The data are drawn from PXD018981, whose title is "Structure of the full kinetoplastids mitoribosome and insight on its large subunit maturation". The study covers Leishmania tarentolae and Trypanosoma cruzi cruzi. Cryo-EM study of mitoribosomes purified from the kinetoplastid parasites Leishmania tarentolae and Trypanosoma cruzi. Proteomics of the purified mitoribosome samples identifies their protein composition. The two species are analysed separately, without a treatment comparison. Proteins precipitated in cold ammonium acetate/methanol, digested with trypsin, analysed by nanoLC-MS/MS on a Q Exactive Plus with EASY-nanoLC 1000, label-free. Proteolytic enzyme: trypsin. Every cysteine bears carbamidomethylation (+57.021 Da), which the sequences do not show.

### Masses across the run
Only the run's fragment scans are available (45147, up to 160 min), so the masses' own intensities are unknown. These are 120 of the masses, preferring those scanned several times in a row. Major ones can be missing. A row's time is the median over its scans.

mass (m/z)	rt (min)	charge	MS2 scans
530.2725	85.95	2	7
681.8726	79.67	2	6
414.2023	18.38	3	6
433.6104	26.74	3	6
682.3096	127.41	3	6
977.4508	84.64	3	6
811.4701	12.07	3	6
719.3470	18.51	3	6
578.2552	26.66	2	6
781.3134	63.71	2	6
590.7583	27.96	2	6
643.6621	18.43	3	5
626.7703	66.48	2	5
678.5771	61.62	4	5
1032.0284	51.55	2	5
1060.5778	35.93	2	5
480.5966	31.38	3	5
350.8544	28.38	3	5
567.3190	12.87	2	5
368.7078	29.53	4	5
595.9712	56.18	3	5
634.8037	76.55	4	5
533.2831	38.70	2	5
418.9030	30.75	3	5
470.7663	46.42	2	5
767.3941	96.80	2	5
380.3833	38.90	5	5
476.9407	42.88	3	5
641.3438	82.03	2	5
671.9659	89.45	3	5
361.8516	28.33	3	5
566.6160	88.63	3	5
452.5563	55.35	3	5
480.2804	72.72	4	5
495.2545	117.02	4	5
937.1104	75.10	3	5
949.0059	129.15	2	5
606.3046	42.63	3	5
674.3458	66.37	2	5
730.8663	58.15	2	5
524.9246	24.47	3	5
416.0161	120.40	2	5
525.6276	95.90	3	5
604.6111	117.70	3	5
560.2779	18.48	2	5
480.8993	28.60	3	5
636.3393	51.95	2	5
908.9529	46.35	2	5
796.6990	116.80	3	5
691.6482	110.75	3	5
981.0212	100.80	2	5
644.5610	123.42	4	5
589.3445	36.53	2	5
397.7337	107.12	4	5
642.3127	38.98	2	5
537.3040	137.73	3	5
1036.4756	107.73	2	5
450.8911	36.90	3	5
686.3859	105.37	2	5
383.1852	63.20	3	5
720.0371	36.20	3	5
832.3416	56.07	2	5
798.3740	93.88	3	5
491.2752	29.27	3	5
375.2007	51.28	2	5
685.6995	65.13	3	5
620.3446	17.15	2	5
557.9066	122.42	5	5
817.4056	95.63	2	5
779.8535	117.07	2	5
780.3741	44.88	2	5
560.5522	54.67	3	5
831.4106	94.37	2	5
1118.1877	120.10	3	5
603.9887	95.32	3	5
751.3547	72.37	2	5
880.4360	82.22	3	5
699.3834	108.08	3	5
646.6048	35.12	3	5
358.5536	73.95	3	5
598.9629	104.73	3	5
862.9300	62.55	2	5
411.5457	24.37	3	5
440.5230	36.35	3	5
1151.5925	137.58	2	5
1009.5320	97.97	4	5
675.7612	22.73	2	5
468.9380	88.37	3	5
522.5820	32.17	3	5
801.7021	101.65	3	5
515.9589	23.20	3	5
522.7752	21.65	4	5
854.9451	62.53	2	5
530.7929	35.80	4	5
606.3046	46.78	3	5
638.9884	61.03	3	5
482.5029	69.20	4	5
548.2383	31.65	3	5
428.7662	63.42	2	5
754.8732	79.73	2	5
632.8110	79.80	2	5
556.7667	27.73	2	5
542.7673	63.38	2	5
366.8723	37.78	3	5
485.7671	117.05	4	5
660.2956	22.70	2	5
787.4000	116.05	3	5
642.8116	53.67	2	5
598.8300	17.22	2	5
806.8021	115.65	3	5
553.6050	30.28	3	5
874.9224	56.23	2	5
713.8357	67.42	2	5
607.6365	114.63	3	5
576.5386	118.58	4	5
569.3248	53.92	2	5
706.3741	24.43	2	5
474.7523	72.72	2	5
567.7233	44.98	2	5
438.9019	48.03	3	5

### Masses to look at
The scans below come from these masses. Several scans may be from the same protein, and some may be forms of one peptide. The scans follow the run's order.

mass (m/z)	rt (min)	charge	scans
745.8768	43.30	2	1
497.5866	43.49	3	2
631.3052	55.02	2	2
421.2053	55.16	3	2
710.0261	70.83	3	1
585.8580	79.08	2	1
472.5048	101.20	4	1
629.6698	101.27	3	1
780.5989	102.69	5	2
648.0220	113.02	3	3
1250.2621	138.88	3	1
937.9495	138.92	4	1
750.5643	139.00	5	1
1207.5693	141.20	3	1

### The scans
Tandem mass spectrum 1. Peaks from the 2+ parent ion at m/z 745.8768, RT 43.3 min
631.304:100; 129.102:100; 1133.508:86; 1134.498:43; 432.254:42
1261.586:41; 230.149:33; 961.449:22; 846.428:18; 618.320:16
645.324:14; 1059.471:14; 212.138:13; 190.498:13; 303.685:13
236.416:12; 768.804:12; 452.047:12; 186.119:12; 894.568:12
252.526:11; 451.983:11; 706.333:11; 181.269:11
Top hit: TKKGDDVEADLSGR, 90%
Explained peaks: 212.14 (b2-H2O), 230.15 (b2), 432.25 (y4), 618.32 (y6), 631.30 (y12++), 645.32 (b6), 846.43 (y8), 961.45 (y9), 1059.47 (y10-NH3), 1133.51 (y11), 1261.59 (y12)

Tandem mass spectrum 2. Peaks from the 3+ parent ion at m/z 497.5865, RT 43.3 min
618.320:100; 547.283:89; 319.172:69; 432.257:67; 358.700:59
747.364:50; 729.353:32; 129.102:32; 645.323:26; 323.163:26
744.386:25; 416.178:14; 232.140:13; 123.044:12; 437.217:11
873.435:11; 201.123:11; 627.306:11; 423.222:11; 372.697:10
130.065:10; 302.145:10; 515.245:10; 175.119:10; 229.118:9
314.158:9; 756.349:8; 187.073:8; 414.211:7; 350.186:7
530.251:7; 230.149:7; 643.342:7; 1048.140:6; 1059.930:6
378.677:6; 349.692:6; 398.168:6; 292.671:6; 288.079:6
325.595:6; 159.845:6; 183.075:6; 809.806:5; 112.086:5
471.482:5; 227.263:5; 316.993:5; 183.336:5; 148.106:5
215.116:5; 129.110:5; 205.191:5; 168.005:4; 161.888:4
Same neutral mass as scan 1, at another charge and at about the same time. The peaks in common include that scan's b2, b6, y4 and y6.
Top hit: TKKGDDVEADLSGR, 99%
Explained peaks: 112.09 (imm R-NH3), 175.12 (y1), 187.07 (AD internal), 201.12 (LS internal), 215.12 (y2-NH3), 229.12 (VE internal), 230.15 (b2), 232.14 (y2), 302.15 (y3-NH3), 314.16 (b6-H2O++), 319.17 (y3), 323.16 (b6++), 372.70 (b7++), 416.18 (KGDD internal), 432.26 (y4), 437.22 (b8++), 530.25 (b10++), 547.28 (y5), 618.32 (y6), 627.31 (b6-H2O), 645.32 (b6), 729.35 (y7-H2O), 744.39 (b7), 747.36 (y7), 873.44 (b8)

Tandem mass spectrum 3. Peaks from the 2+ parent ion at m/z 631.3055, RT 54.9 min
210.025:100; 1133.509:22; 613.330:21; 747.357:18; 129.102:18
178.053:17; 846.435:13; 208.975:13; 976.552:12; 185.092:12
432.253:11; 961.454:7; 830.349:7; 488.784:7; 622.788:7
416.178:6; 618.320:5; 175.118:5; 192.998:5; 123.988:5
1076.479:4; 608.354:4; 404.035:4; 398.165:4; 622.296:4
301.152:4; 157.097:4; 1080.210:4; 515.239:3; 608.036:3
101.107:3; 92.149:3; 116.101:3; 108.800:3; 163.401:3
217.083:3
Compared with scan 2, the neutral mass is about 229.14 Da lighter. The peaks in common include that scan's y1, y4, y6 and y7. Shifted by that mass: scan 2's b6 to 416.18 (b4 here), b7 to 515.24 (b5 here).
Top hit: KGDDVEADLSGR, 99%
Explained peaks: 101.11 (a1), 175.12 (y1), 301.15 (b3), 398.17 (b4-H2O), 416.18 (b4), 432.25 (y4), 515.24 (b5), 618.32 (y6), 622.30 (p-H2O++), 622.79 (p-NH3++), 747.36 (y7), 830.35 (b8), 846.44 (y8), 961.45 (y9), 1076.48 (y10), 1133.51 (y11)

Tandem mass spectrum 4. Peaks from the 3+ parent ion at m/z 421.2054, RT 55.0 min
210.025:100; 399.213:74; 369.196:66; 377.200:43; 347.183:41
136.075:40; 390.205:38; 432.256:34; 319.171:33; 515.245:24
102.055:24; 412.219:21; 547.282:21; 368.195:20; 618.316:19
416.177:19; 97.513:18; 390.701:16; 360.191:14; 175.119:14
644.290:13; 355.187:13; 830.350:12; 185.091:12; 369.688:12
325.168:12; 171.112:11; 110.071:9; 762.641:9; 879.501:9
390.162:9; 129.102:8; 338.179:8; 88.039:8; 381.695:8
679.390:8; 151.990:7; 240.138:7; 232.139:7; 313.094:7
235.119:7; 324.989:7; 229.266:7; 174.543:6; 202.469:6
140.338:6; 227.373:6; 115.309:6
Same neutral mass as scan 3, in a different charge state and at about the same time. Recurring here: that scan's b4, b5, b8, y1, y4 and y6.
Top hit: KGDDVEADLSGR, 99%
Explained peaks: 88.04 (imm D), 102.06 (imm E), 175.12 (y1), 232.14 (y2), 319.17 (y3), 416.18 (b4), 432.26 (y4), 515.25 (b5), 547.28 (y5), 618.32 (y6), 644.29 (b6), 830.35 (b8)

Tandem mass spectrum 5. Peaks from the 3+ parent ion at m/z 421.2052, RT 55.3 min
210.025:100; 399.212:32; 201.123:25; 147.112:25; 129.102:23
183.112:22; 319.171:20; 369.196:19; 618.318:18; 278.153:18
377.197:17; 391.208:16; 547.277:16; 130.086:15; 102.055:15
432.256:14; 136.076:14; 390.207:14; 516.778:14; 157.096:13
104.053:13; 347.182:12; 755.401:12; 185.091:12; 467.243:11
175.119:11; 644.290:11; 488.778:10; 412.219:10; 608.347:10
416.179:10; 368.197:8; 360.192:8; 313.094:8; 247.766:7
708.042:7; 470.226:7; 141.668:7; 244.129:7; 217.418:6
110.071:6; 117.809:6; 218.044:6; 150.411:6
The same precursor as scan 4 and at about the same time. Shared peaks include that scan's b4, b6, y1, y3, y4, y5 and y6.
Top hit: KGDDVEADLSGR, 99%
Explained peaks: 102.06 (imm E), 175.12 (y1), 319.17 (y3), 416.18 (b4), 432.26 (y4), 547.28 (y5), 618.32 (y6), 644.29 (b6)

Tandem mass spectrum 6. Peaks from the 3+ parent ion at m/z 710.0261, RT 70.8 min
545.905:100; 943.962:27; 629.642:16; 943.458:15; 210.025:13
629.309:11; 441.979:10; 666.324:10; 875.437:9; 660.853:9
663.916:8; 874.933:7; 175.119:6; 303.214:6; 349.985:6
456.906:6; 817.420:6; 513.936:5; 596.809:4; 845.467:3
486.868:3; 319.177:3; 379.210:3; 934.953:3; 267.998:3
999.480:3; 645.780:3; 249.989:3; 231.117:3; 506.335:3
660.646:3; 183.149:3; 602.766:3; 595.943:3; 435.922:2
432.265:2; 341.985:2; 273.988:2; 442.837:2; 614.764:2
Top hit: no reliable match

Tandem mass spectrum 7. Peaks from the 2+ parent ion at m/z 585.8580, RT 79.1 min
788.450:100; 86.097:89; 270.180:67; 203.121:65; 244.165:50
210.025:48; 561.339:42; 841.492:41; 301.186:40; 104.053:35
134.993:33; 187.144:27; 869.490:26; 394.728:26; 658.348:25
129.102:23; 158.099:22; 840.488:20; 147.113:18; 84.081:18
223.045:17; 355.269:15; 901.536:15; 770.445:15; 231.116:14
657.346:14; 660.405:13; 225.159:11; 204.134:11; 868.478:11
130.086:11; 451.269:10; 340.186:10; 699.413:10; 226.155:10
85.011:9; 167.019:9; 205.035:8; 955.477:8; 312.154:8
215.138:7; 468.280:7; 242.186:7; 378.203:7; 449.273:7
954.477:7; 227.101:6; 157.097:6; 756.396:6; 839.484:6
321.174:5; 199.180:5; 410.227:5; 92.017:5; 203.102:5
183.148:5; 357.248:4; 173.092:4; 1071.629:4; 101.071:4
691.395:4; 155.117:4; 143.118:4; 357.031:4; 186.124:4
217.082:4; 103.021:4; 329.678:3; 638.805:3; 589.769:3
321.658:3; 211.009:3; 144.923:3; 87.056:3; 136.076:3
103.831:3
Top hit: VGLLPELKSSK, 99%
Explained peaks: 84.08 (imm K-NH3), 86.10 (imm L/I), 129.10 (a2), 130.09 (y1-NH3), 147.11 (y1), 157.10 (b2), 242.19 (a3), 270.18 (b3), 321.17 (y3), 340.19 (LPE internal), 394.73 (y7++), 449.27 (y4), 451.27 (y8++), 468.28 (PELK internal), 691.40 (y6), 770.45 (y7-H2O), 788.45 (y7), 901.54 (y8), 1071.63 (y10)

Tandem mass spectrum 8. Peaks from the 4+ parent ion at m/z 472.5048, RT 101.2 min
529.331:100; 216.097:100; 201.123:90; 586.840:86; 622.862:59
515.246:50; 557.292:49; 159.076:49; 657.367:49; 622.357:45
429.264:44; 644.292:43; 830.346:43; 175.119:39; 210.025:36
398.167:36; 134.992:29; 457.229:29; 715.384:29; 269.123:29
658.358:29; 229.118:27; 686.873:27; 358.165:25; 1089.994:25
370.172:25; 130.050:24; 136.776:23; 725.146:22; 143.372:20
Relative to scan 3, the neutral mass is about 625.39 Da heavier. Shared peaks include that scan's b5, b8 and y1.
Top hit: KGDDVEADLSGRLVSAVR, 90%
Explained peaks: 159.08 (SA internal), 175.12 (y1), 201.12 (LS internal), 229.12 (VE internal), 358.17 (b7++), 398.17 (b4-H2O), 429.26 (y8++), 515.25 (b5), 529.33 (y10++), 586.84 (y11++), 622.36 (y12++), 622.86 (y12++ 13C), 644.29 (b6), 686.87 (y13++), 830.35 (b8)

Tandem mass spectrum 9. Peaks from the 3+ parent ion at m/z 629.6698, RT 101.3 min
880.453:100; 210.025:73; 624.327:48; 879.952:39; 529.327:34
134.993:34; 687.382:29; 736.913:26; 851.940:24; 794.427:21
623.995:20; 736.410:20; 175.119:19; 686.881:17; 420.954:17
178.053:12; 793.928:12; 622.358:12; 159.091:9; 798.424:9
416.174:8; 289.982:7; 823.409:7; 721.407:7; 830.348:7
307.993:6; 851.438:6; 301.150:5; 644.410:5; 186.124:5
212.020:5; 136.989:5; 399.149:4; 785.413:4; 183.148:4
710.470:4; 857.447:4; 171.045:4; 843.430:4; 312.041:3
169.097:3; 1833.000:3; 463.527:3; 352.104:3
The same neutral mass as scan 8, at another charge and at about the same time. Recurring here: scan 8's b8, y1, y10++, y12++ and y13++.
Top hit: KGDDVEADLSGRLVSAVR, 99%
Explained peaks: 169.10 (b2-NH3), 175.12 (y1), 186.12 (b2), 301.15 (b3), 399.15 (b4-NH3), 416.17 (b4), 529.33 (y10++), 622.36 (y12++), 624.00 (p-NH3+++), 644.41 (y6), 686.88 (y13++), 687.38 (y13++ 13C), 736.41 (y14++), 736.91 (y14++ 13C), 785.41 (y15-NH3++), 793.93 (y15++), 794.43 (y15++ 13C), 830.35 (b8), 851.44 (y16++), 879.95 (y17++)

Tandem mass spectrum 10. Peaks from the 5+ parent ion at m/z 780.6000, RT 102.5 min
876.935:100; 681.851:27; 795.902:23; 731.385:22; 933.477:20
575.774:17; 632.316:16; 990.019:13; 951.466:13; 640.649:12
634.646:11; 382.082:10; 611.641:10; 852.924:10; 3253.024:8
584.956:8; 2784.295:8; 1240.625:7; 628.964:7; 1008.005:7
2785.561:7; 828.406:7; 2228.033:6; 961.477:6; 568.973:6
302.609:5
Top hit: unidentified

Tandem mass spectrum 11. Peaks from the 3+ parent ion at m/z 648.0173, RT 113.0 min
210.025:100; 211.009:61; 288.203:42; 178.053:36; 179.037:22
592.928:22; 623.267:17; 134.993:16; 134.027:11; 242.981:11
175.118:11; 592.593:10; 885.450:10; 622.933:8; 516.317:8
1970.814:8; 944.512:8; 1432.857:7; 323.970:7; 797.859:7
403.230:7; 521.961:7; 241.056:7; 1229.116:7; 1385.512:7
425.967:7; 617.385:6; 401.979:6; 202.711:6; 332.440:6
Top hit: not identified

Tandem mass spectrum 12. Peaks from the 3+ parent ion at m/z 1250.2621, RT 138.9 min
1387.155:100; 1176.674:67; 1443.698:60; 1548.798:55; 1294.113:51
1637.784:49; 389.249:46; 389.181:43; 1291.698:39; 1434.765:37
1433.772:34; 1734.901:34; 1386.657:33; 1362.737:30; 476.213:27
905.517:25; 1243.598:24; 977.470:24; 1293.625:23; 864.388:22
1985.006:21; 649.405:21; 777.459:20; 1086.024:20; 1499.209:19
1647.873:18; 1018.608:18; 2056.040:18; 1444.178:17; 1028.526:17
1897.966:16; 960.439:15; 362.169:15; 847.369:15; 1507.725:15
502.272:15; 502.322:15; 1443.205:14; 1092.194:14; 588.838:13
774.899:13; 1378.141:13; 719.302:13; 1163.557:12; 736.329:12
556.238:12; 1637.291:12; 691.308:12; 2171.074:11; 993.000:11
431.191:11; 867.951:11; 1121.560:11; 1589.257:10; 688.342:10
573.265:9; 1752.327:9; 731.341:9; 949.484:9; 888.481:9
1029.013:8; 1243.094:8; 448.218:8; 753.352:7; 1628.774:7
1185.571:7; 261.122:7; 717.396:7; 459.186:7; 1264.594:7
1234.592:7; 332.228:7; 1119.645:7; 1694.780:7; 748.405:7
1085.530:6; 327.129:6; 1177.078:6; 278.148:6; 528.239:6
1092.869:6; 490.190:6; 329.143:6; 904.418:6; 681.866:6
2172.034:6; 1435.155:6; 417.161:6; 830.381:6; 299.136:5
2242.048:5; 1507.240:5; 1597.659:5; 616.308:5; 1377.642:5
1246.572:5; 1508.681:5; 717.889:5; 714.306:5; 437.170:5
Top hit: FVDNPYQLWTDEANASYSVDAADGTIQQFIGGKK, 99%
Explained peaks: 261.12 (PY internal), 327.13 (DNP internal), 329.14 (VDN internal), 332.23 (y3), 362.17 (b3), 389.18 (PYQ internal), 389.25 (y4), 417.16 (TDEA internal), 448.22 (a4), 459.19 (b4-NH3), 476.21 (b4), 490.19 (DNPY internal), 556.24 (b5-NH3), 573.27 (b5), 588.84 (y11++), 649.41 (y6), 681.87 (y13++), 688.34 (PYQLW internal), 717.40 (y14++), 719.30 (b6-NH3), 736.33 (b6), 774.90 (y15++), 777.46 (y7), 847.37 (b7-NH3), 864.39 (b7), 867.95 (y17++), 888.48 (y8-NH3), 905.52 (y8), 949.48 (y18++), 960.44 (b8-NH3), 977.47 (b8), 993.00 (y19++), 1018.61 (y9), 1028.53 (y20++), 1085.53 (y21++), 1119.65 (y10), 1163.56 (b9), 1176.67 (y11), 1177.08 (y23-NH3++), 1185.57 (y23++), 1234.59 (y24-NH3++), 1243.09 (y24++), 1246.57 (b10-H2O), 1264.59 (b10), 1291.70 (y12), 1293.63 (y25++), 1362.74 (y13), 1377.64 (y26-H2O++), 1378.14 (y26-NH3++), 1386.66 (y26++), 1387.16 (y26++ 13C), 1433.77 (y14), 1434.77 (y14 13C), 1443.21 (y27++), 1507.24 (y28++), 1508.68 (b12), 1548.80 (y15), 1628.77 (y30-NH3++), 1637.29 (y30++), 1647.87 (y16), 1734.90 (y17), 1897.97 (y18), 1985.01 (y19), 2056.04 (y20)

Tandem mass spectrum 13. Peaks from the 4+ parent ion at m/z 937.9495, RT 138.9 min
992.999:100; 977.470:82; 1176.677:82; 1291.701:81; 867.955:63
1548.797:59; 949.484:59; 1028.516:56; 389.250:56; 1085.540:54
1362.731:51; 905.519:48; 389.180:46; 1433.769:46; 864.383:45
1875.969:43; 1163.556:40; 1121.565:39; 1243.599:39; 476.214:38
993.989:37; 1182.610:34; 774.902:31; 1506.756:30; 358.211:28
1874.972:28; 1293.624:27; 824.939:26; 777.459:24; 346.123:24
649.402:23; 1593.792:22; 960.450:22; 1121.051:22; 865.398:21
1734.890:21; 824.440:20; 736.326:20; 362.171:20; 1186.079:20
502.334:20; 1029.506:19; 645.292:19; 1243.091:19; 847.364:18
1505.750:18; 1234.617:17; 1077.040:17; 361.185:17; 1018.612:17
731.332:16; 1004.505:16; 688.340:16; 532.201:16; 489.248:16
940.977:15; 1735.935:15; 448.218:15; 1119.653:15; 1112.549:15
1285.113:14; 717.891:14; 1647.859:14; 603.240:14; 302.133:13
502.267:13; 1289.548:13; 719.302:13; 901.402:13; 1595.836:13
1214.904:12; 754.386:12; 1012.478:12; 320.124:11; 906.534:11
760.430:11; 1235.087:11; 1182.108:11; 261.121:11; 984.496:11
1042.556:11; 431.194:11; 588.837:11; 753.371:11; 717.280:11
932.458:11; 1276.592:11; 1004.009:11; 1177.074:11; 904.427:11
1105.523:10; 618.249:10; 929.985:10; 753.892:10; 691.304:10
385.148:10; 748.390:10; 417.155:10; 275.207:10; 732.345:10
The same neutral mass as scan 12, in a different charge state and at about the same time. The peaks in common include that scan's y17, y17++, y18++, y19++, y20++, y21++, y24++ and y25++.
Top hit: FVDNPYQLWTDEANASYSVDAADGTIQQFIGGKK, 99%
Explained peaks: 261.12 (PY internal), 275.21 (y2), 302.13 (SVD internal), 346.12 (TDE internal), 362.17 (b3), 389.18 (PYQ internal), 389.25 (y4), 448.22 (a4), 476.21 (b4), 502.27 (PYQL internal), 502.33 (y5), 532.20 (WTDE internal), 588.84 (y11++), 649.40 (y6), 688.34 (PYQLW internal), 719.30 (b6-NH3), 736.33 (b6), 760.43 (y7-NH3), 774.90 (y15++), 777.46 (y7), 824.44 (y16++), 824.94 (y16++ 13C), 847.36 (b7-NH3), 864.38 (b7), 867.96 (y17++), 905.52 (y8), 940.98 (y18-NH3++), 949.48 (y18++), 960.45 (b8-NH3), 977.47 (b8), 984.50 (y19-NH3++), 993.00 (y19++), 1018.61 (y9), 1028.52 (y20++), 1077.04 (y21-NH3++), 1085.54 (y21++), 1112.55 (y22-NH3++), 1119.65 (y10), 1121.05 (y22++), 1163.56 (b9), 1176.68 (y11), 1177.07 (y23-NH3++), 1243.09 (y24++), 1243.60 (y24++ 13C), 1285.11 (y25-NH3++), 1291.70 (y12), 1293.62 (y25++), 1362.73 (y13), 1433.77 (y14), 1548.80 (y15), 1647.86 (y16), 1734.89 (y17)

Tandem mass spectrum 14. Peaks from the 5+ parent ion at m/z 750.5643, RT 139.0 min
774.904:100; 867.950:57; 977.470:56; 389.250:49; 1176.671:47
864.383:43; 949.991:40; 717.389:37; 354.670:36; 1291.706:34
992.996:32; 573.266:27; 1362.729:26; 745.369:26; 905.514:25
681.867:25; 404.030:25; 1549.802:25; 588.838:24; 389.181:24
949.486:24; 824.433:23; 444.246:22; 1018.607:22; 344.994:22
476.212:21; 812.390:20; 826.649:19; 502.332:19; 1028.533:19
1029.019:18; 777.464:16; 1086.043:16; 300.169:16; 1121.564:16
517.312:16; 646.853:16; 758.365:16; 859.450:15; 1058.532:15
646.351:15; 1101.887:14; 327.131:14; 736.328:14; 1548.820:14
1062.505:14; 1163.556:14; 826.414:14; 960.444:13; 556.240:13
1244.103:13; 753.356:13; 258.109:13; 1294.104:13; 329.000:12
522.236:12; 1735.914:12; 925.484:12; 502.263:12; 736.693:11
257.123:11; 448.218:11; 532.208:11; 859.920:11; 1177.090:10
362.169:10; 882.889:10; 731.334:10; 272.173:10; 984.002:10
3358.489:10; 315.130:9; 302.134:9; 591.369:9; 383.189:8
Same neutral mass as scan 13, in a different charge state and at about the same time. Shared peaks include scan 13's y13, y15, y15++, y16++, y17++, y18++, y19++ and y20++.
Top hit: FVDNPYQLWTDEANASYSVDAADGTIQQFIGGKK, 99%
Explained peaks: 257.12 (QQ internal), 258.11 (DAA internal), 272.17 (LW-CO internal), 300.17 (LW internal), 302.13 (SVD internal), 315.13 (EAN internal), 327.13 (DNP internal), 362.17 (b3), 389.18 (PYQ internal), 389.25 (y4), 448.22 (a4), 476.21 (b4), 502.26 (PYQL internal), 502.33 (y5), 556.24 (b5-NH3), 573.27 (b5), 588.84 (y11++), 646.35 (y12++), 646.85 (y12++ 13C), 681.87 (y13++), 717.39 (y14++), 736.33 (b6), 774.90 (y15++), 777.46 (y7), 824.43 (y16++), 859.45 (y17-NH3++), 864.38 (b7), 867.95 (y17++), 905.51 (y8), 949.49 (y18++), 949.99 (y18++ 13C), 960.44 (b8-NH3), 977.47 (b8), 984.00 (y19-H2O++), 993.00 (y19++), 1018.61 (y9), 1028.53 (y20++), 1163.56 (b9), 1176.67 (y11), 1291.71 (y12), 1362.73 (y13), 1548.82 (y15)

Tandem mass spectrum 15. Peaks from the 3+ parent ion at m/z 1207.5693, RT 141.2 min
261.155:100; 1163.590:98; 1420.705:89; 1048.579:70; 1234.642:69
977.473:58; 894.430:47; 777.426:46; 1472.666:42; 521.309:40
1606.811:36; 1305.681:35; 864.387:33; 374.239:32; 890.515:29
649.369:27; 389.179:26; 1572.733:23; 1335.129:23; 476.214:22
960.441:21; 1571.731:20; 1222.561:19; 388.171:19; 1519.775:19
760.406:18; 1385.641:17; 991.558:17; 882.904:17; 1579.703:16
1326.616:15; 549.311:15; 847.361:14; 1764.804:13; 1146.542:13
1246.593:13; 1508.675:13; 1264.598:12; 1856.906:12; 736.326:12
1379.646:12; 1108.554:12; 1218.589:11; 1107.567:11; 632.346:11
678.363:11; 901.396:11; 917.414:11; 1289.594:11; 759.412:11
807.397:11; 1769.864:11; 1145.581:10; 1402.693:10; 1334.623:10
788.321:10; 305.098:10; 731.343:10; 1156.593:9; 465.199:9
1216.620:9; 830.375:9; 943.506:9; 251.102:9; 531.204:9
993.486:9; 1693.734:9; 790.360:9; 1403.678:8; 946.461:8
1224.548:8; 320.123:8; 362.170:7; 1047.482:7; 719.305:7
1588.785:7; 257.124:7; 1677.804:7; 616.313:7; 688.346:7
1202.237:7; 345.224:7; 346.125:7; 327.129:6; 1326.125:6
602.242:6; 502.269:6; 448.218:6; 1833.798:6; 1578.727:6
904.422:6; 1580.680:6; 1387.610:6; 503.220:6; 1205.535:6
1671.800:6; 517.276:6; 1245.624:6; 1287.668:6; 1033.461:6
Against scan 12, the neutral mass is about 128.08 Da lighter. The peaks in common include scan 12's b3, b4, b6, b7, b8, b10 and b12. Shifted by that mass: that scan's y7 to 649.37 (y6 here), y8 to 777.43 (y7 here), y9 to 890.52 (y8 here), y10 to 991.56 (y9 here), y11 to 1048.58 (y10 here).
Top hit: FVDNPYQLWTDEANASYSVDAADGTIQQFIGGK, 99%
Explained peaks: 251.10 (SY internal), 257.12 (QQ internal), 261.16 (y3), 327.13 (DNP internal), 346.13 (TDE internal), 362.17 (b3), 374.24 (y4), 389.18 (PYQ internal), 448.22 (a4), 465.20 (YSVD internal), 476.21 (b4), 502.27 (PYQL internal), 517.28 (IQQF internal), 521.31 (y5), 632.35 (y6-NH3), 649.37 (y6), 688.35 (PYQLW internal), 719.31 (b6-NH3), 736.33 (b6), 777.43 (y7), 847.36 (b7-NH3), 864.39 (b7), 890.52 (y8), 960.44 (b8-NH3), 977.47 (b8), 991.56 (y9), 1048.58 (y10), 1145.58 (y11-H2O), 1163.59 (y11), 1216.62 (y12-H2O), 1234.64 (y12), 1246.59 (b10-H2O), 1264.60 (b10), 1287.67 (y13-H2O), 1305.68 (y13), 1402.69 (y14-H2O), 1403.68 (y14-NH3), 1420.71 (y14), 1508.68 (b12), 1519.78 (y15), 1579.70 (b13), 1588.79 (y16-H2O), 1606.81 (y16), 1693.73 (b14), 1764.80 (b15), 1769.86 (y17), 1833.80 (b16-H2O), 1856.91 (y18)

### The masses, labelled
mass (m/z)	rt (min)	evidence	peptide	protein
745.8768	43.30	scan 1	TKKGDDVEADLSGR	Uncharacterized protein (A0A2V2VUP5)
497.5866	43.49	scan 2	TKKGDDVEADLSGR	Uncharacterized protein (A0A2V2VUP5)
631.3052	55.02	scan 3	KGDDVEADLSGR	Uncharacterized protein (A0A2V2VUP5)
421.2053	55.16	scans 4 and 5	KGDDVEADLSGR	Uncharacterized protein (A0A2V2VUP5)
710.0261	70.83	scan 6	not assigned	-
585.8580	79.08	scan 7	VGLLPELKSSK	Uncharacterized protein (A0A2V2VUP5)
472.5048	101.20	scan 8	KGDDVEADLSGRLVSAVR	Uncharacterized protein (A0A2V2VUP5)
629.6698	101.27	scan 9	KGDDVEADLSGRLVSAVR	Uncharacterized protein (A0A2V2VUP5)
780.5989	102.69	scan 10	not assigned	-
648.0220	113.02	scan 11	not assigned	-
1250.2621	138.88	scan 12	FVDNPYQLWTDEANASYSVDAADGTIQQFIGGKK	Large ribosomal subunit protein uL4m (Q4DUP9)
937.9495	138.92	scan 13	FVDNPYQLWTDEANASYSVDAADGTIQQFIGGKK	Large ribosomal subunit protein uL4m (Q4DUP9)
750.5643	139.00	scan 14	FVDNPYQLWTDEANASYSVDAADGTIQQFIGGKK	Large ribosomal subunit protein uL4m (Q4DUP9)
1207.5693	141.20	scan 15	FVDNPYQLWTDEANASYSVDAADGTIQQFIGGK	Large ribosomal subunit protein uL4m (Q4DUP9)

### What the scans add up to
- Scans 1, 2, 3, 4, 5, 7, 8 and 9: 4 peptides of Uncharacterized protein (C4B63_8g195, A0A2V2VUP5, Trypanosoma cruzi). These scans cover residues 258-288 of its 307 residues.
- Scans 12, 13, 14 and 15: 2 peptides of Large ribosomal subunit protein uL4m (Tc00.1047053504149.130, Q4DUP9, Trypanosoma cruzi). These scans cover residues 419-452 of its 459 residues.